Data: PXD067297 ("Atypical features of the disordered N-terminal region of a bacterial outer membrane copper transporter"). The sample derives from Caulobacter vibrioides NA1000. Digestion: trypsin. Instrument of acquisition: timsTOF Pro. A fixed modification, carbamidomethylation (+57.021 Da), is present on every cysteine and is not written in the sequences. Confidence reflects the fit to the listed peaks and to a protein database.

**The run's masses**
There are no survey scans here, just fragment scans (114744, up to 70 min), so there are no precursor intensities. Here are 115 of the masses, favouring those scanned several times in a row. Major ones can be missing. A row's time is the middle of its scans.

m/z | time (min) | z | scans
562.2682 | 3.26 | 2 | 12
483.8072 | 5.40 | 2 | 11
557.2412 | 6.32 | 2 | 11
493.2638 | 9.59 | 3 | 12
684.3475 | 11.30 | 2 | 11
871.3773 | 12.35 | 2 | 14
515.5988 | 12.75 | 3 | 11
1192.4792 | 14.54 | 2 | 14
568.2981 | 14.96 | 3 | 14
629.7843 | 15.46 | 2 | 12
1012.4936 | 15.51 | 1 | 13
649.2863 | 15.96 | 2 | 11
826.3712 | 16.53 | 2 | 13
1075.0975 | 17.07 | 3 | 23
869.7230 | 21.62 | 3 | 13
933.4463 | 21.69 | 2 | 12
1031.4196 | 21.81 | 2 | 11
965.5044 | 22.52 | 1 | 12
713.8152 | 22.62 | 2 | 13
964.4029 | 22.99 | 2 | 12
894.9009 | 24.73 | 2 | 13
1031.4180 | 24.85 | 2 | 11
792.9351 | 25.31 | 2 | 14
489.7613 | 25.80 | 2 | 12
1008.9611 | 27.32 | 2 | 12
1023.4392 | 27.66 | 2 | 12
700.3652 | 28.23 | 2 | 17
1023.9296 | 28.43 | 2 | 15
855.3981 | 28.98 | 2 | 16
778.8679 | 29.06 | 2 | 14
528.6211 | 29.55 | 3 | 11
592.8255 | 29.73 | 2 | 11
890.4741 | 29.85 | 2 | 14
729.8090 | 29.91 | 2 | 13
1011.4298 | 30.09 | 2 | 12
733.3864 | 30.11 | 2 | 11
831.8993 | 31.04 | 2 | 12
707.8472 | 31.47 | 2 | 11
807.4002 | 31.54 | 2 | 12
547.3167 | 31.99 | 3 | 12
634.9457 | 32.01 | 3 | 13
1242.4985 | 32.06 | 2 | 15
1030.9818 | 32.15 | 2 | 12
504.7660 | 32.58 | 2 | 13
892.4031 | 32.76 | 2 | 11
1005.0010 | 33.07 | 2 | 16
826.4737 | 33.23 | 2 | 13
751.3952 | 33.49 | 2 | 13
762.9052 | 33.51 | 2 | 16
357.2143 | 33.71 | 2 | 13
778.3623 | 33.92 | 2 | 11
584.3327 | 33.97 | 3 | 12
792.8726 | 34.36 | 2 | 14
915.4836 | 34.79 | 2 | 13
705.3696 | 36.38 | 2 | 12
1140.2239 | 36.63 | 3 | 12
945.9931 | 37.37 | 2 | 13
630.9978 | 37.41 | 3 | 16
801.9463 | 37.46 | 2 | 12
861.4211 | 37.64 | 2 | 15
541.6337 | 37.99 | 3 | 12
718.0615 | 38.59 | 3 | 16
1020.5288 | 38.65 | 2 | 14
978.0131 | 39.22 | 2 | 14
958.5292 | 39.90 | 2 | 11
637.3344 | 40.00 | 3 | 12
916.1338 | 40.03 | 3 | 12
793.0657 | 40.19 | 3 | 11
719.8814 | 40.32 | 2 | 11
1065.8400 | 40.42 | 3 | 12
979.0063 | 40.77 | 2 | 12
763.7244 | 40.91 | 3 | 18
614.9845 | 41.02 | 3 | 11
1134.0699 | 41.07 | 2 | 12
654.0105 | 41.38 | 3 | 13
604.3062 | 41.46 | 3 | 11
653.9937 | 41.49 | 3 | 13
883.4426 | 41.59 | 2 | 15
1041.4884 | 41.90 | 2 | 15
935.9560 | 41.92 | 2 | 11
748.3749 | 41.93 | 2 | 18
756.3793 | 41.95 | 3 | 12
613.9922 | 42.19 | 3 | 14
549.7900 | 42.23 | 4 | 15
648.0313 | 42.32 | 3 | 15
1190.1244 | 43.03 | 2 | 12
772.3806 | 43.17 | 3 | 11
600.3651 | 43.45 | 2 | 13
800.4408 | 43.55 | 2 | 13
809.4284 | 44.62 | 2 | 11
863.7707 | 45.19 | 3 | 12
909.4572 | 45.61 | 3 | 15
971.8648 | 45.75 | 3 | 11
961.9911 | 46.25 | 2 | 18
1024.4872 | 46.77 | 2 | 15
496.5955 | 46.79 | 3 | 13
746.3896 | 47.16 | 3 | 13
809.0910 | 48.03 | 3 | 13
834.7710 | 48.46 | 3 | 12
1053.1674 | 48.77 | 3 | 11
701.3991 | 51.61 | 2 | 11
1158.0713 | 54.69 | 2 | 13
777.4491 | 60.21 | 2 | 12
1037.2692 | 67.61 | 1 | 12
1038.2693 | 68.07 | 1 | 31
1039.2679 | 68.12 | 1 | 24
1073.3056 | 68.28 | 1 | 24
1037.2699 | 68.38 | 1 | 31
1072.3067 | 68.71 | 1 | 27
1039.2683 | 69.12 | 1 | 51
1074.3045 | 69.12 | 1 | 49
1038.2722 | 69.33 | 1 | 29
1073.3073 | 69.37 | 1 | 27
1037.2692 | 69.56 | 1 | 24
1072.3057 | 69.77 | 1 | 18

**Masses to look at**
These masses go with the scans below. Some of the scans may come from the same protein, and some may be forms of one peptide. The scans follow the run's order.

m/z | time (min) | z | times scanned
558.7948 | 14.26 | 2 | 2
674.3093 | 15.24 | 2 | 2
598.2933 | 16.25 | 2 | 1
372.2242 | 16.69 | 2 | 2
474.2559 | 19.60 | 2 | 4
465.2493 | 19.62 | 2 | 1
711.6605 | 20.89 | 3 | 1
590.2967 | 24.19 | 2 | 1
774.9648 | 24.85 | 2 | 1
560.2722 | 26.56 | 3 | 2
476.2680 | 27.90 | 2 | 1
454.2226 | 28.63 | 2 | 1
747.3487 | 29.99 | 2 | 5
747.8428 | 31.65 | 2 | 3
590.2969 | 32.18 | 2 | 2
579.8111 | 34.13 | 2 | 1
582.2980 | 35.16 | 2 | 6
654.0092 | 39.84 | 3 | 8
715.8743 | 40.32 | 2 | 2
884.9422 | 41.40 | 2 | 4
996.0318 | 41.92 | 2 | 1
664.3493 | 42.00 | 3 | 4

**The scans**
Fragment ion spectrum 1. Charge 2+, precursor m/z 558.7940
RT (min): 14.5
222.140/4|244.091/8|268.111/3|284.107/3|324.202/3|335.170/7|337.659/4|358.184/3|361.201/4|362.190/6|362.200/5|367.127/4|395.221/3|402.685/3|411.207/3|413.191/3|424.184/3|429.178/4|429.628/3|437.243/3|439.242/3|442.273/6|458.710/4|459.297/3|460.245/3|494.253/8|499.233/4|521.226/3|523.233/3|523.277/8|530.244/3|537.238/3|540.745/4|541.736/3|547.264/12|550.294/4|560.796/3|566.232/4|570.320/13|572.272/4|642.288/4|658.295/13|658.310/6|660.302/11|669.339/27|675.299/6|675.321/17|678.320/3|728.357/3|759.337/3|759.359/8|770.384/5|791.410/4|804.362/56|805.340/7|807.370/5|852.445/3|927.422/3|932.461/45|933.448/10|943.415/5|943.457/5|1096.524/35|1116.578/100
Labelled peaks:
361.201,y2
547.264,y4
675.321,y5
804.362,y6
402.685,y6++
932.461,y7
523.277,y8++
442.273,b4
570.320,b5
530.244,y4-NH3
658.295,y5-NH3
1116.578,precursor
Shortlist:
  ALKEQGEWR (99%)
From: Cytochrome c-type biogenesis protein CcmE (ccmE, B8H1L5)

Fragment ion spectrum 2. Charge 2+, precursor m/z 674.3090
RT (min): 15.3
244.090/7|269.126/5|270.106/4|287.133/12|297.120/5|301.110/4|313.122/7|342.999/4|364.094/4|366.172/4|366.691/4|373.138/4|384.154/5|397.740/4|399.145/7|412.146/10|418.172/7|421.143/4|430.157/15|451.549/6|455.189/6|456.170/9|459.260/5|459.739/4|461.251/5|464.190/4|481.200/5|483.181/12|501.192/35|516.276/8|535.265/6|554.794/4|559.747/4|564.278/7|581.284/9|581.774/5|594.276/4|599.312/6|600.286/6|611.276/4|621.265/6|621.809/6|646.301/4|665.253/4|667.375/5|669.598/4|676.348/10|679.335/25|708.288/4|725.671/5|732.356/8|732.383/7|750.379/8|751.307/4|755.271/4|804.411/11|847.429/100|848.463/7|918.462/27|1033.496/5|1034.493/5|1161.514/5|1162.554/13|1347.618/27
Labelled peaks:
459.260,y4
516.276,y5
679.335,y6
750.379,y7
847.429,y8
918.462,y9
459.739,y9++
1033.496,y10
581.284,y12++
244.090,b3
430.157,b5
501.192,b6
732.356,y7-H2O
366.691,y7-H2O++
297.120,b4-H2O
412.146,b5-H2O
483.181,b6-H2O
1347.618,precursor
373.138,int EGAD
1034.493,y10 isotope
Shortlist:
  GEGADAPAYGSQKP (99%)
From: Cytochrome c-type biogenesis protein CcmE (ccmE, B8H1L5)

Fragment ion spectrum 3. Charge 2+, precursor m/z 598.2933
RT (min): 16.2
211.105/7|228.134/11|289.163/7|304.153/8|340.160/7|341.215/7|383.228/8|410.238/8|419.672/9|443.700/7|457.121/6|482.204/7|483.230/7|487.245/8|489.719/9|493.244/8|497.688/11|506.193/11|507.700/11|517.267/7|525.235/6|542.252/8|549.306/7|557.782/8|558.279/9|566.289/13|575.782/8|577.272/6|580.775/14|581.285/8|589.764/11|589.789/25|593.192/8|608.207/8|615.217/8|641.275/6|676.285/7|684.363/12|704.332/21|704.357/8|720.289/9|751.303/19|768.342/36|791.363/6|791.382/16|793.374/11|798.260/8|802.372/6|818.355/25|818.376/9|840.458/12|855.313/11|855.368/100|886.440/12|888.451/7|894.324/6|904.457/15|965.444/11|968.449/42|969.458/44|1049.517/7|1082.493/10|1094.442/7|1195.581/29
Labelled peaks:
493.244,y4
768.342,y6
855.368,y7
968.449,y8
1082.493,y9
228.134,b2
341.215,b3
751.303,y6-NH3
419.672,y7-NH3++
904.457,y8-CH4SO
211.105,b2-NH3
410.238,b4-H2O
566.289,precursor-CH4SO++
1195.581,precursor
969.458,y8 isotope
Shortlist:
  LNLSQM[Oxidation]M[Oxidation]AQK (99%)
From: Dihydrolipoyl dehydrogenase (CCNA_00346, A0A0H3C3C8)

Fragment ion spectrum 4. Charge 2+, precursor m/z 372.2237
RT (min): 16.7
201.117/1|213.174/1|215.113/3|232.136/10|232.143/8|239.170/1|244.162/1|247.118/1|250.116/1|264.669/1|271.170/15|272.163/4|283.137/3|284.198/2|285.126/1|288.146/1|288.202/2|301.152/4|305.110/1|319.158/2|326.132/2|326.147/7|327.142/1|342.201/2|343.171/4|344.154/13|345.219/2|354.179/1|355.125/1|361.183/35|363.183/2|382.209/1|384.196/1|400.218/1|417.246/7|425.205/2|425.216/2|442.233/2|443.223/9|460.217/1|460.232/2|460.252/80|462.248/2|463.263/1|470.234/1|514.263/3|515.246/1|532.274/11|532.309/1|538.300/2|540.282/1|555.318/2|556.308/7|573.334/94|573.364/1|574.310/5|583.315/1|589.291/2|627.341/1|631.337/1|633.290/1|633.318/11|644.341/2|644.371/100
Labelled peaks:
232.143,y2
361.183,y3
460.252,y4
573.334,y5
644.371,y6
284.198,b3
215.113,y2-NH3
343.171,y3-H2O
344.154,y3-NH3
442.233,y4-H2O
443.223,y4-NH3
555.318,y5-H2O
556.308,y5-NH3
627.341,y6-NH3
342.201,int IVE
Shortlist:
  VAIVEGR (99%)
From: Dihydrolipoyl dehydrogenase (CCNA_00346, A0A0H3C3C8)

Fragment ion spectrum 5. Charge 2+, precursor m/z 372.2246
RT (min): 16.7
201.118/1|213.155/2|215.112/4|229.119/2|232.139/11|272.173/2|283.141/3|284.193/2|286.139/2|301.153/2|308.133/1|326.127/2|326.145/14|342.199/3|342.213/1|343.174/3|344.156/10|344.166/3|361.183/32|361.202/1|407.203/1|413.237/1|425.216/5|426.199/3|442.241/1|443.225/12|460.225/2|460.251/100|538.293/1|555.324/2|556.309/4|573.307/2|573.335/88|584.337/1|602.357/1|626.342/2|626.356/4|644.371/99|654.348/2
The same precursor as scan 4 and at about the same time. The peaks in common include that scan's b3, y2, y3, y4, y5 and y6.
Labelled peaks:
232.139,y2
361.183,y3
460.251,y4
573.335,y5
644.371,y6
284.193,b3
215.112,y2-NH3
343.174,y3-H2O
344.156,y3-NH3
442.241,y4-H2O
443.225,y4-NH3
555.324,y5-H2O
556.309,y5-NH3
626.356,y6-H2O
229.119,int VE
286.139,int VEG
342.199,int IVE
413.237,int AIVE
Shortlist:
  VAIVEGR (99%)
From: Dihydrolipoyl dehydrogenase (CCNA_00346, A0A0H3C3C8)

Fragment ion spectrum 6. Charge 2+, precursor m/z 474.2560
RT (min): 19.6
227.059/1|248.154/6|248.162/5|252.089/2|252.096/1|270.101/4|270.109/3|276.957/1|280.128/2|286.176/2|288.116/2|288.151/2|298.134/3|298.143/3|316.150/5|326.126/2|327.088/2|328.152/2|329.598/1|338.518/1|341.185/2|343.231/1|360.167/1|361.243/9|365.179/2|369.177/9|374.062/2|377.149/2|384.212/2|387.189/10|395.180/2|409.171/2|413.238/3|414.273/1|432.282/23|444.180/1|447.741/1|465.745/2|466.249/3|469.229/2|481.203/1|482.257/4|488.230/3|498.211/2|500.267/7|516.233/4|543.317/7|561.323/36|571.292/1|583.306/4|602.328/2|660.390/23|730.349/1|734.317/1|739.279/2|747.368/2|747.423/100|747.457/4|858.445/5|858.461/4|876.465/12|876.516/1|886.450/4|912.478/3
Labelled peaks:
248.162,y2
361.243,y3
432.282,y4
561.323,y5
660.390,y6
747.423,y7
876.465,y8
288.116,b3
387.189,b4
516.233,b5
343.231,y3-H2O
414.273,y4-H2O
543.317,y5-H2O
858.461,y8-H2O
270.109,b3-H2O
369.177,b4-H2O
498.211,b5-H2O
465.745,precursor-NH3++
286.176,int ALT
316.150,int ESV
413.238,int VEAL
Shortlist:
  AESVEALTK (99%)
From: Dihydrolipoyl dehydrogenase (CCNA_00346, A0A0H3C3C8)

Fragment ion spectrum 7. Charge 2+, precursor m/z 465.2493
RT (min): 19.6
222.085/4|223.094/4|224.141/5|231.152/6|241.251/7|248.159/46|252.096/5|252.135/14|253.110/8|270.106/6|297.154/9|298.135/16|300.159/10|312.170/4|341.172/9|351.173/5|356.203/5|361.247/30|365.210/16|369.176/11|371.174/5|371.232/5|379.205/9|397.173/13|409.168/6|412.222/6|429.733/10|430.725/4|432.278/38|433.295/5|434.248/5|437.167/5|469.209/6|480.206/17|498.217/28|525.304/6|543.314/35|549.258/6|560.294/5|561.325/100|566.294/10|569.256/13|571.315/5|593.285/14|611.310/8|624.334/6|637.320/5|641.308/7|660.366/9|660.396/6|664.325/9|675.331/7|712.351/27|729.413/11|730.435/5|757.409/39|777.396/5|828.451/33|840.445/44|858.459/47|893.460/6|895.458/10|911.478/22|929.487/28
Compared with scan 6, this peptide measures about 18.01 Da lighter. Shared peaks include scan 6's y2, y3, y4, y5 and y6. Moved by the same mass: that scan's b3 to 270.106, b4 to 369.176, b5 to 498.217, y7 to 729.413, y8 to 858.459.
Labelled peaks:
248.159,y2
361.247,y3
432.278,y4
561.325,y5
660.396,y6
729.413,y7
365.210,y7++
858.459,y8
429.733,y8++
270.106,b3
369.176,b4
498.217,b5
569.256,b6
543.314,y5-H2O
356.203,y7-H2O++
840.445,y8-H2O
252.096,b3-H2O
351.173,b4-H2O
480.206,b5-H2O
664.325,b7-H2O
929.487,precursor
Shortlist:
  AES[Dehydrated]VEALTK (80%)
  AE[Dehydrated]SVEALTK (5%)
The fragments leave the site open.
From: Dihydrolipoyl dehydrogenase (CCNA_00346, A0A0H3C3C8)

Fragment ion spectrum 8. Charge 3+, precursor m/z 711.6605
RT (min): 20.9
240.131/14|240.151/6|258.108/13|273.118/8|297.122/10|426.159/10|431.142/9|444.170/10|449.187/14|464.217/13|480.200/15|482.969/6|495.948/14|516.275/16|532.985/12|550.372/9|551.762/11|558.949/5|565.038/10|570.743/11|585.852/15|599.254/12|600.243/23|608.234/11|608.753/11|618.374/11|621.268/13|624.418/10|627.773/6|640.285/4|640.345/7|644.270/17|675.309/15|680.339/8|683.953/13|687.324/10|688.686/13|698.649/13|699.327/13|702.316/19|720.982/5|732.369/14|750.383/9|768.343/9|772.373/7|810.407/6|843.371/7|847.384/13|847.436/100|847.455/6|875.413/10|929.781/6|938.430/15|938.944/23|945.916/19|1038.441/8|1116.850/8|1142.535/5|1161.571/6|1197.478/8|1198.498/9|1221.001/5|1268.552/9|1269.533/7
Against scan 2, this peptide measures about 785.36 Da heavier. The peaks in common include that scan's y5, y7 and y8.
Labelled peaks:
516.275,y5
750.383,y7
847.436,y8
938.430,y18++
258.108,b2
444.170,b4
843.371,b7
732.369,y7-H2O
297.122,b3-H2O
426.159,b4-H2O
768.343,b6-H2O
1197.478,b11-H2O
599.254,b11-H2O++
240.131,int APA
273.118,int GSQ
Shortlist:
  EQGEWRGEGADAPAYGSQKP (90%)
From: Cytochrome c-type biogenesis protein CcmE (ccmE, B8H1L5)

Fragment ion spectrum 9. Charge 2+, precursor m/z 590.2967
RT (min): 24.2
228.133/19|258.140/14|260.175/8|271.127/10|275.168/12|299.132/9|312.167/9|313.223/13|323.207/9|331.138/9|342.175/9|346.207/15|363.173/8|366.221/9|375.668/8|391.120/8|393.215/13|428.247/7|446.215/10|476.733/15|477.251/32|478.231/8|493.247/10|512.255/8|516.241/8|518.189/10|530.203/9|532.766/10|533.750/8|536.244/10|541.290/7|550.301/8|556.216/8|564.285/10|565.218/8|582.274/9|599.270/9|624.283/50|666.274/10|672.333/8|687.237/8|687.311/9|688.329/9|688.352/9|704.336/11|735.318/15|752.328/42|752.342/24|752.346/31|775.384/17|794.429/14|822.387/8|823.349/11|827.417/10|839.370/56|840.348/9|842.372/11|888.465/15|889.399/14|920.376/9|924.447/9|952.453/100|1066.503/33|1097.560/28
Compared with scan 3, the neutral mass is about 15.99 Da lighter. The peaks in common include that scan's b2. Shifted by that mass: that scan's y4 to 477.251, y6 to 752.342, y7 to 839.370, y8 to 952.453, y9 to 1066.503.
Labelled peaks:
275.168,y2
346.207,y3
477.251,y4
624.283,y5
752.342,y6
839.370,y7
952.453,y8
476.733,y8++
1066.503,y9
533.750,y9++
228.133,b2
428.247,b4
258.140,y2-NH3
735.318,y6-NH3
323.207,b3-H2O
313.223,a3
Shortlist:
  LNLSQM[Oxidation]MAQK (60%)
  LNLSQMM[Oxidation]AQK (35%)
The fragments leave the site open.
From: Dihydrolipoyl dehydrogenase (CCNA_00346, A0A0H3C3C8)

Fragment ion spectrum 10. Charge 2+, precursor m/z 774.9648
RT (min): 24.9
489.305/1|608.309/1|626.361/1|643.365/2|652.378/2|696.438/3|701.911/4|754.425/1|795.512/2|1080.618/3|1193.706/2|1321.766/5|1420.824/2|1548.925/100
Labelled peaks:
489.305,y5
626.361,y6
754.425,y7
1080.618,y11
1193.706,y12
1321.766,y13
1420.824,y14
696.438,b7
795.512,b8
652.378,b13++
701.911,b14++
643.365,b13-H2O++
1548.925,precursor
Shortlist:
  KVQLGGLVQHGSVVK (99%)
From: Cytochrome c-type biogenesis protein CcmE (ccmE, B8H1L5)

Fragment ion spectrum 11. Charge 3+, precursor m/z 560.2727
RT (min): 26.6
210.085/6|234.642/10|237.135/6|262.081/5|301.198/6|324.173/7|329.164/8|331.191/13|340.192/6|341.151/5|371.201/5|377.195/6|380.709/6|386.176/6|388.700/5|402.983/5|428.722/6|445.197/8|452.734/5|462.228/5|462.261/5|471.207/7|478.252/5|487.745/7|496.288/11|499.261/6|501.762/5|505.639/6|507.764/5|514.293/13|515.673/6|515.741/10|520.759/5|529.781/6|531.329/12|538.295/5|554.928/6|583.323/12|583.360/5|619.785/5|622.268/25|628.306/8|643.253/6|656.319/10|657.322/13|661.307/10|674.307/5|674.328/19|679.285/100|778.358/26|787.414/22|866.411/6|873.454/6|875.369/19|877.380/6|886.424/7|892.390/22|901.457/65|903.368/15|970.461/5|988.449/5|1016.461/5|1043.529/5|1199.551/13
Labelled peaks:
622.268,y5
679.285,y6
778.358,y7
892.390,y8
514.293,b6
674.328,b7
787.414,b8
901.457,b9
875.369,y8-NH3
988.449,y9-NH3
496.288,b6-H2O
656.319,b7-H2O
520.759,b11-NH3++
1199.551,b12-H2O
Shortlist:
  GKLGGTCLNVGCMPSK (90%)
From: Dihydrolipoyl dehydrogenase (CCNA_00346, A0A0H3C3C8)

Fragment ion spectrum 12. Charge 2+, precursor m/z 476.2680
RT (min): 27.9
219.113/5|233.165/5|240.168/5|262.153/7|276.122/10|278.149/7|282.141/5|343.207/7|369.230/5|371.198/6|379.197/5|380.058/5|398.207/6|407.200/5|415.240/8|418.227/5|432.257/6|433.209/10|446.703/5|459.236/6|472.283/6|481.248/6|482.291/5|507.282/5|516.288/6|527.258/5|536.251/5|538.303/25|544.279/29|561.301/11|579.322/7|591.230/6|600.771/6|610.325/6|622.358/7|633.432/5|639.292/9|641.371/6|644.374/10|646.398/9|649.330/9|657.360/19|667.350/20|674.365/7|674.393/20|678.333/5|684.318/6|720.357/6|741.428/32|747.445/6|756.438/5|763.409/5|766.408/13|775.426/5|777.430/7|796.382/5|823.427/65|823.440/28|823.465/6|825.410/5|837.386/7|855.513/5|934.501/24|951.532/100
Labelled peaks:
278.149,y2
538.303,y4
667.350,y5
766.408,y6
823.440,y7
561.301,b5
674.393,b6
649.330,y5-H2O
544.279,b5-NH3
657.360,b6-NH3
951.532,precursor
433.209,int GVEF
Shortlist:
  KGVEFLMK (99%)
From: Dihydrolipoyl dehydrogenase (CCNA_00346, A0A0H3C3C8)

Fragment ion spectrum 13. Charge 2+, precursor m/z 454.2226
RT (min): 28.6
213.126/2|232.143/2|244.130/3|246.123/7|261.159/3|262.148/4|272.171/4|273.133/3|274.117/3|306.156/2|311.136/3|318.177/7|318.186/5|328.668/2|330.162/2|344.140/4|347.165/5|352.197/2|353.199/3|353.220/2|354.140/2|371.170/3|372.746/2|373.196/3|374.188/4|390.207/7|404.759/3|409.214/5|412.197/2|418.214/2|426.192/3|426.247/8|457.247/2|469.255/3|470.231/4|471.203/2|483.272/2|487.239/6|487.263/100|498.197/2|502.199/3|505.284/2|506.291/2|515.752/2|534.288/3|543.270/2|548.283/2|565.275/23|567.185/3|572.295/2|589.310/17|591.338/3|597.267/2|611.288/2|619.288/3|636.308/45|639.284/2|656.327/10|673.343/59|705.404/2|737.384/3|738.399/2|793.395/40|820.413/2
Labelled peaks:
262.148,y2
390.207,y3
487.263,y4
673.343,y5
820.413,y6
469.255,y4-H2O
470.231,y4-NH3
656.327,y5-NH3
328.668,y5-NH3++
412.197,int WPQ
Shortlist:
  SFWPQSR (90%)
From: Cytochrome c-type biogenesis protein CcmE (ccmE, B8H1L5)

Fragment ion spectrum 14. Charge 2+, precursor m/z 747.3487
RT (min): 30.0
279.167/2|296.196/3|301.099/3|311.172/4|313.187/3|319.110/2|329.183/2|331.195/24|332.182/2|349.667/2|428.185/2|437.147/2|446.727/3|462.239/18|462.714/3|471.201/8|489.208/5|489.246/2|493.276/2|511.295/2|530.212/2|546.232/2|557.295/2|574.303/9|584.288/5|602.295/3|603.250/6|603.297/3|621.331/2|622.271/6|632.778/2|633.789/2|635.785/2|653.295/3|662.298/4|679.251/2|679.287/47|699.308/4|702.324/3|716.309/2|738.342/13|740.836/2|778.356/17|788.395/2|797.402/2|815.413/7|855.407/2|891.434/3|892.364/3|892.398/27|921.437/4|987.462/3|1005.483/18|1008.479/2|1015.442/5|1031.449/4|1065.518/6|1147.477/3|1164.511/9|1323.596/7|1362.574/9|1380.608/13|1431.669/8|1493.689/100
Against scan 11, the neutral mass is about 185.11 Da lighter. The peaks in common include that scan's y5, y6, y7 and y8. Moved by the same mass: that scan's b6 to 329.183 (b4 here), b7 to 489.208 (b5 here), b8 to 602.295 (b6 here).
Labelled peaks:
331.195,y3
462.239,y4
622.271,y5
679.287,y6
778.356,y7
892.398,y8
1005.483,y9
633.789,y11++
1323.596,y12
662.298,y12++
1380.608,y13
329.183,b4
489.208,b5
602.295,b6
815.413,b8
313.187,y3-H2O
987.462,y9-H2O
653.295,y12-H2O++
1362.574,y13-H2O
311.172,b4-H2O
471.201,b5-H2O
584.288,b6-H2O
699.308,b7-NH3
797.402,b8-H2O
855.407,b9-NH3
1015.442,b10-NH3
574.303,a6
738.342,precursor-H2O++
1493.689,precursor
301.099,int GTC-H2O
319.110,int GTC
Shortlist:
  LGGTCLNVGCMPSK (99%)
From: Dihydrolipoyl dehydrogenase (CCNA_00346, A0A0H3C3C8)

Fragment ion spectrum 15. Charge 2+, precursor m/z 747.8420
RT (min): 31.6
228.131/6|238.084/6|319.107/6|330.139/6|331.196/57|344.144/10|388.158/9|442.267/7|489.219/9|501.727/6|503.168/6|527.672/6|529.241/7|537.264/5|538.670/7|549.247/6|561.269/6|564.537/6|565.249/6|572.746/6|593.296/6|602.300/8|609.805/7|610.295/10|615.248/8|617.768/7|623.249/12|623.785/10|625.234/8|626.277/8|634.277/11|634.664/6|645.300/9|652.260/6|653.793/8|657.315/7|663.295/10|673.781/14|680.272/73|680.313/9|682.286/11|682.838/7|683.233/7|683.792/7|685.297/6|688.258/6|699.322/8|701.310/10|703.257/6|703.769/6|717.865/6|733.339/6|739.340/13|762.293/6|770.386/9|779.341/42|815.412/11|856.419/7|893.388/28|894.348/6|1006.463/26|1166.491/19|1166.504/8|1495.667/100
Labelled peaks: nothing assigned
Shortlist: unassigned

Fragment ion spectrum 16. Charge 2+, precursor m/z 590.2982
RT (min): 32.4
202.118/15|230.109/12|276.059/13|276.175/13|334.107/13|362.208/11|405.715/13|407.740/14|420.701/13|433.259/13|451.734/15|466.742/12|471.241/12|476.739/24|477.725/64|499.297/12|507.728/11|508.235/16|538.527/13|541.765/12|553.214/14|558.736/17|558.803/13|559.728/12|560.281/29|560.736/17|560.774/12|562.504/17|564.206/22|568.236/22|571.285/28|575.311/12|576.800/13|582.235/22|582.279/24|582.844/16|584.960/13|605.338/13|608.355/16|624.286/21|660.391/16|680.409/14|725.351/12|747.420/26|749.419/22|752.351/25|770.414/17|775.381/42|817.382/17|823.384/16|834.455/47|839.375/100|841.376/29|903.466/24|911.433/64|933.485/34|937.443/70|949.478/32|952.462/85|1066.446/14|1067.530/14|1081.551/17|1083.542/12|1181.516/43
Compared with scan 3, this peptide measures about 15.99 Da lighter. Moved by the same mass: scan 3's y6 to 752.351, y7 to 839.375, y8 to 952.462.
Labelled peaks:
624.286,y5
752.351,y6
839.375,y7
952.462,y8
476.739,y8++
775.381,y7-CH4SO
Shortlist:
  LNLSQMM[Oxidation]AQK (55%)
  LNLSQM[Oxidation]MAQK (35%)
The fragments leave the site open.
From: Dihydrolipoyl dehydrogenase (CCNA_00346, A0A0H3C3C8)

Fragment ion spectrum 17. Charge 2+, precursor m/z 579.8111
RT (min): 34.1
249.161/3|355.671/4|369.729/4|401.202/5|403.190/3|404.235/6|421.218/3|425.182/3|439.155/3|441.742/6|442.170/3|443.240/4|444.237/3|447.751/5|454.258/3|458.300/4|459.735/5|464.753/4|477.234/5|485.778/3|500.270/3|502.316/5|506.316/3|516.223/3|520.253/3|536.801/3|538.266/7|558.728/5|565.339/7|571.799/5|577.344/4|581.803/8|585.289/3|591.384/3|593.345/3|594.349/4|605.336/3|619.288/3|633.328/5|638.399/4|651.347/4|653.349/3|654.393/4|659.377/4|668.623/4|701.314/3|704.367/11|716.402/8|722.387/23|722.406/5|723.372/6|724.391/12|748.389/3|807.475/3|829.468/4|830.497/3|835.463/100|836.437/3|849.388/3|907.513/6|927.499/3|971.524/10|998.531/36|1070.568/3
Labelled peaks:
506.316,b5
593.345,b6
722.387,b7
835.463,b8
998.531,b9
704.367,b7-H2O
807.475,a8
401.202,int ASEL
425.182,int HASE
477.234,int ELYA
Shortlist:
  ALLHASELYAA (95%)
From: Dihydrolipoyl dehydrogenase (CCNA_00346, A0A0H3C3C8)

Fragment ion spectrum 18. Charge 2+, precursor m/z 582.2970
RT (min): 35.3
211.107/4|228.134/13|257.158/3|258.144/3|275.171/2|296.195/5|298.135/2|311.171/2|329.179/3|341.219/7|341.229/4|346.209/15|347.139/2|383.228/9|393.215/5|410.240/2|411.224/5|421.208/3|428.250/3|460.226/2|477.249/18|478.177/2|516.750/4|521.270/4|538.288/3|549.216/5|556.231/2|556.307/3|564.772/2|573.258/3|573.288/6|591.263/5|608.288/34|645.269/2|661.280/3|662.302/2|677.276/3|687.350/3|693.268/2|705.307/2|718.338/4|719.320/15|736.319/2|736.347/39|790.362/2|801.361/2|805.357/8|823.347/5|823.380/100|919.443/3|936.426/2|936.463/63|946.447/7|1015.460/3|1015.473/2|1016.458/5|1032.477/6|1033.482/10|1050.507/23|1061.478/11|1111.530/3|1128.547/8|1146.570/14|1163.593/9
Compared with scan 3, the neutral mass is about 31.99 Da lighter. Shared peaks include scan 3's b2 and b3. Moved by the same mass: that scan's y6 to 736.347, y7 to 823.380, y8 to 936.463, y9 to 1050.507.
Labelled peaks:
275.171,y2
346.209,y3
477.249,y4
608.288,y5
736.347,y6
823.380,y7
936.463,y8
1050.507,y9
228.134,b2
341.219,b3
428.250,b4
556.307,b5
687.350,b6
257.158,y2-H2O
258.144,y2-NH3
329.179,y3-NH3
460.226,y4-NH3
591.263,y5-NH3
719.320,y6-NH3
919.443,y8-NH3
1033.482,y9-NH3
516.750,y9-H2O++
211.107,b2-NH3
410.240,b4-H2O
411.224,b4-NH3
801.361,b7-NH3
573.288,precursor-H2O++
1163.593,precursor
347.139,int SQM
478.177,int SQMM
Shortlist:
  LNLSQMMAQK (99%)
From: Dihydrolipoyl dehydrogenase (CCNA_00346, A0A0H3C3C8)

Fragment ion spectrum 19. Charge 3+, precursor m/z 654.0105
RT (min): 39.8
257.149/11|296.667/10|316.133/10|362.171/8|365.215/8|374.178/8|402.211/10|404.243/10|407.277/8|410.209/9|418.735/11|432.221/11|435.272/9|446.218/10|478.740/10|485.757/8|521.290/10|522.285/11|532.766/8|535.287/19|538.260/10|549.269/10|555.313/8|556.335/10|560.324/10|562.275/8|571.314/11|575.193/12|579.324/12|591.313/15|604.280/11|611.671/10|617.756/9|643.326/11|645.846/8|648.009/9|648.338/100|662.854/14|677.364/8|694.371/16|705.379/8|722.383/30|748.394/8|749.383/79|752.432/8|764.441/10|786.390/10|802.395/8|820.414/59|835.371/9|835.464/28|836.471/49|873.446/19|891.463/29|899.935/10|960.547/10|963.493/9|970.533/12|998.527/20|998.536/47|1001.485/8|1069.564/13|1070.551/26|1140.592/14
Against scan 17, this peptide measures about 801.40 Da heavier. Shared peaks include scan 17's b7, b8 and b9.
Labelled peaks:
365.215,y3
591.313,y5
648.338,y6
749.383,y7
820.414,y8
891.463,y9
435.272,b4
722.383,b7
835.464,b8
998.527,b9
1069.564,b10
535.287,b10++
1140.592,b11
802.395,y8-H2O
873.446,y9-H2O
407.277,a4
970.533,a9
648.009,precursor-H2O+++
Shortlist:
  ALLHASELYAAATGPEFAK (99%)
From: Dihydrolipoyl dehydrogenase (CCNA_00346, A0A0H3C3C8)

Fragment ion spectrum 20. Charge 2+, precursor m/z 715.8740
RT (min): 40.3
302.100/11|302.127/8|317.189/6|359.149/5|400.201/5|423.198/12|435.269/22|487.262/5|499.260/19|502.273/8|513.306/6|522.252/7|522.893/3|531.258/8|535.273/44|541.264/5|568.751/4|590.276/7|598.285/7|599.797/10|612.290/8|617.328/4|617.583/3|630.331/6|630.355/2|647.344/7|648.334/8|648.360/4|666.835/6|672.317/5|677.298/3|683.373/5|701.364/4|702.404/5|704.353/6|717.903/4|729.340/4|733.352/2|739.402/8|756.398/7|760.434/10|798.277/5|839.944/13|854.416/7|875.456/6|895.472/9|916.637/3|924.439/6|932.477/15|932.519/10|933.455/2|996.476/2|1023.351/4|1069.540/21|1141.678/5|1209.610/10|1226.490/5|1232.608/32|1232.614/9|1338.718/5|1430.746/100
Labelled peaks:
435.269,y3
647.344,y5
760.434,y6
875.456,y7
932.477,y8
1069.540,y9
535.273,y9++
1232.608,y10
499.260,b4
996.476,b9
630.331,y5-NH3
423.198,int HGDL
Shortlist:
  VVYHGDLPDLFR (99%)
From: Cytochrome c-type biogenesis protein CcmE (ccmE, B8H1L5)

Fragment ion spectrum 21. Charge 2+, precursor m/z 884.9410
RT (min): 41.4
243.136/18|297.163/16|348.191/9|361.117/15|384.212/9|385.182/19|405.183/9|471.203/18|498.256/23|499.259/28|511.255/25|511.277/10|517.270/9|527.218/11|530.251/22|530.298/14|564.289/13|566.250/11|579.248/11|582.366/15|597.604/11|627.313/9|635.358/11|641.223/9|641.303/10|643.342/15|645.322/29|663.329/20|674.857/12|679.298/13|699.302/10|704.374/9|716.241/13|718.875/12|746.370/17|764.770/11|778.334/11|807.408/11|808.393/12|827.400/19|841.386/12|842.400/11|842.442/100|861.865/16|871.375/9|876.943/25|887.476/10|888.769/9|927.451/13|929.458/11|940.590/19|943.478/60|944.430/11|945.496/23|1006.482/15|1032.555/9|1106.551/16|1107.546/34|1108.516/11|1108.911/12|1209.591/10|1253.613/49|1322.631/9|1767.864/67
Labelled peaks:
842.442,y8
943.478,y9
1106.551,y10
1253.613,y11
627.313,y11++
663.329,b6
927.451,b8
674.857,y12-H2O++
498.256,b5-H2O
645.322,b6-H2O
808.393,b7-H2O
1006.482,b9-H2O
348.191,int SLF
511.255,int SLFY
Shortlist:
  DSISLFYTPAQAQEAK (90%)
From: Cytochrome c-type biogenesis protein CcmE (ccmE, B8H1L5)

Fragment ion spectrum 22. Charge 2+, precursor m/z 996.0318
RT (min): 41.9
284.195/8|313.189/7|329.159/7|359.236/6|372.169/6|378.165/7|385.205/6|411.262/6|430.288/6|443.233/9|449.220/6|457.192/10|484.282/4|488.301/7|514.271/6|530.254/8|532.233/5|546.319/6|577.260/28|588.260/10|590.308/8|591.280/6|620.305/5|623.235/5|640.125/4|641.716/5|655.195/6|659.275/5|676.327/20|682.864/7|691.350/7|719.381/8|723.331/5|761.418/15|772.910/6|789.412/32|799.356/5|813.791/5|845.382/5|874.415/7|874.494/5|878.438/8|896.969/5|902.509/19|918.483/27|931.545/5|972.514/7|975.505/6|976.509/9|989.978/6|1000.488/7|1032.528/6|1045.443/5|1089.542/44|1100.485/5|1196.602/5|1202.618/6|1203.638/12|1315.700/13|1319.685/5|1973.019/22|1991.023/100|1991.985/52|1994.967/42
Labelled peaks:
359.236,y3
918.483,y9
975.505,y10
1032.528,y11
1089.542,y12
1202.618,y13
1315.700,y14
577.260,b5
676.327,b6
789.412,b7
902.509,b8
761.418,a7
1991.023,precursor
284.195,int IIG
378.165,int YDV
Shortlist:
  AQYDVVIIGGGPGGYNAAIR (90%)
From: Dihydrolipoyl dehydrogenase (CCNA_00346, A0A0H3C3C8)

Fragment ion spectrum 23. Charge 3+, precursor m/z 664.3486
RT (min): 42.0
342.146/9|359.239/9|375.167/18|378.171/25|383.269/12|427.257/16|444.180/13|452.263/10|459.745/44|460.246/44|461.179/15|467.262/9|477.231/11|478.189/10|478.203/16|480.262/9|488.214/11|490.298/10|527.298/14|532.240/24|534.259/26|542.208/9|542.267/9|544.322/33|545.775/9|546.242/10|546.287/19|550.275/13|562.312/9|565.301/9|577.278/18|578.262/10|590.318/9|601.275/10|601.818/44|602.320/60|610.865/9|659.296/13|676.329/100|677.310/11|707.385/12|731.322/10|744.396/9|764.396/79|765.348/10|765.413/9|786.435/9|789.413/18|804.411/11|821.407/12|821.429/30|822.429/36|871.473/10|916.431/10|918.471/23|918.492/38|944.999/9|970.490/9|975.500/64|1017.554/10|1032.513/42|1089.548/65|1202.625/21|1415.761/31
The same neutral mass as scan 22, at another charge and at about the same time. The peaks in common include that scan's b6, b7, y3, y9, y10, y11, y12 and y13.
Labelled peaks:
359.239,y3
544.322,y5
707.385,y6
764.396,y7
821.429,y8
918.471,y9
459.745,y9++
975.500,y10
1032.513,y11
1089.548,y12
1202.625,y13
601.818,y13++
478.189,b4
676.329,b6
789.413,b7
527.298,y5-NH3
804.411,y8-NH3
659.296,b6-NH3
375.167,int PGGY
427.257,int DVVI
477.231,int YDVV
460.246,y9++ isotope
602.320,y13++ isotope
Shortlist:
  AQYDVVIIGGGPGGYNAAIR (99%)
From: Dihydrolipoyl dehydrogenase (CCNA_00346, A0A0H3C3C8)

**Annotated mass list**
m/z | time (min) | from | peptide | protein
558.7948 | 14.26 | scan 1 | ALKEQGEWR | ccmE
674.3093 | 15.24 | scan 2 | GEGADAPAYGSQKP | ccmE
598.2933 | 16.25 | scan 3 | LNLSQM[Oxidation]M[Oxidation]AQK | Dihydrolipoyl dehydrogenase (A0A0H3C3C8)
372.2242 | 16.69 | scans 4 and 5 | VAIVEGR | Dihydrolipoyl dehydrogenase (A0A0H3C3C8)
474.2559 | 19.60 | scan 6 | AESVEALTK | Dihydrolipoyl dehydrogenase (A0A0H3C3C8)
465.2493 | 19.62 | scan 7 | AES[Dehydrated]VEALTK (site uncertain) | Dihydrolipoyl dehydrogenase (A0A0H3C3C8)
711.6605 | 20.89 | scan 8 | EQGEWRGEGADAPAYGSQKP | ccmE
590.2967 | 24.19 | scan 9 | LNLSQM[Oxidation]MAQK (site uncertain) | Dihydrolipoyl dehydrogenase (A0A0H3C3C8)
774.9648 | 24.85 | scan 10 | KVQLGGLVQHGSVVK | ccmE
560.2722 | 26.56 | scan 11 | GKLGGTCLNVGCMPSK | Dihydrolipoyl dehydrogenase (A0A0H3C3C8)
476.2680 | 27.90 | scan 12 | KGVEFLMK | Dihydrolipoyl dehydrogenase (A0A0H3C3C8)
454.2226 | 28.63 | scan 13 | SFWPQSR | ccmE
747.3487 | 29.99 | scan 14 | LGGTCLNVGCMPSK | Dihydrolipoyl dehydrogenase (A0A0H3C3C8)
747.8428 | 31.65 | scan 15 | unknown | -
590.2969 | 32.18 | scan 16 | LNLSQMM[Oxidation]AQK (site uncertain) | Dihydrolipoyl dehydrogenase (A0A0H3C3C8)
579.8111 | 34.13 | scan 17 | ALLHASELYAA | Dihydrolipoyl dehydrogenase (A0A0H3C3C8)
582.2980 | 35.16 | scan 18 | LNLSQMMAQK | Dihydrolipoyl dehydrogenase (A0A0H3C3C8)
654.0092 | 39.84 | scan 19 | ALLHASELYAAATGPEFAK | Dihydrolipoyl dehydrogenase (A0A0H3C3C8)
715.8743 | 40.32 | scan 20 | VVYHGDLPDLFR | ccmE
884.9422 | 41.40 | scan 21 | DSISLFYTPAQAQEAK | ccmE
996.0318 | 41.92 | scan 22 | AQYDVVIIGGGPGGYNAAIR | Dihydrolipoyl dehydrogenase (A0A0H3C3C8)
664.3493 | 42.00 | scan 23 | AQYDVVIIGGGPGGYNAAIR | Dihydrolipoyl dehydrogenase (A0A0H3C3C8)

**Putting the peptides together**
- Scans 1, 2, 8, 10, 13, 20 and 21: 7 peptides of Cytochrome c-type biogenesis protein CcmE (ccmE, B8H1L5). These scans cover residues 2-8, 37-52, 58-72, 91-102 and 140-162 of its 162 residues.
- Scans 3, 4, 5, 6, 7, 9, 11, 12, 14, 16, 17, 18, 19, 22 and 23: 9 peptides of Dihydrolipoyl dehydrogenase (CCNA_00346, A0A0H3C3C8). These scans cover residues 2-21, 29-70 and 79-104 of its 466 residues.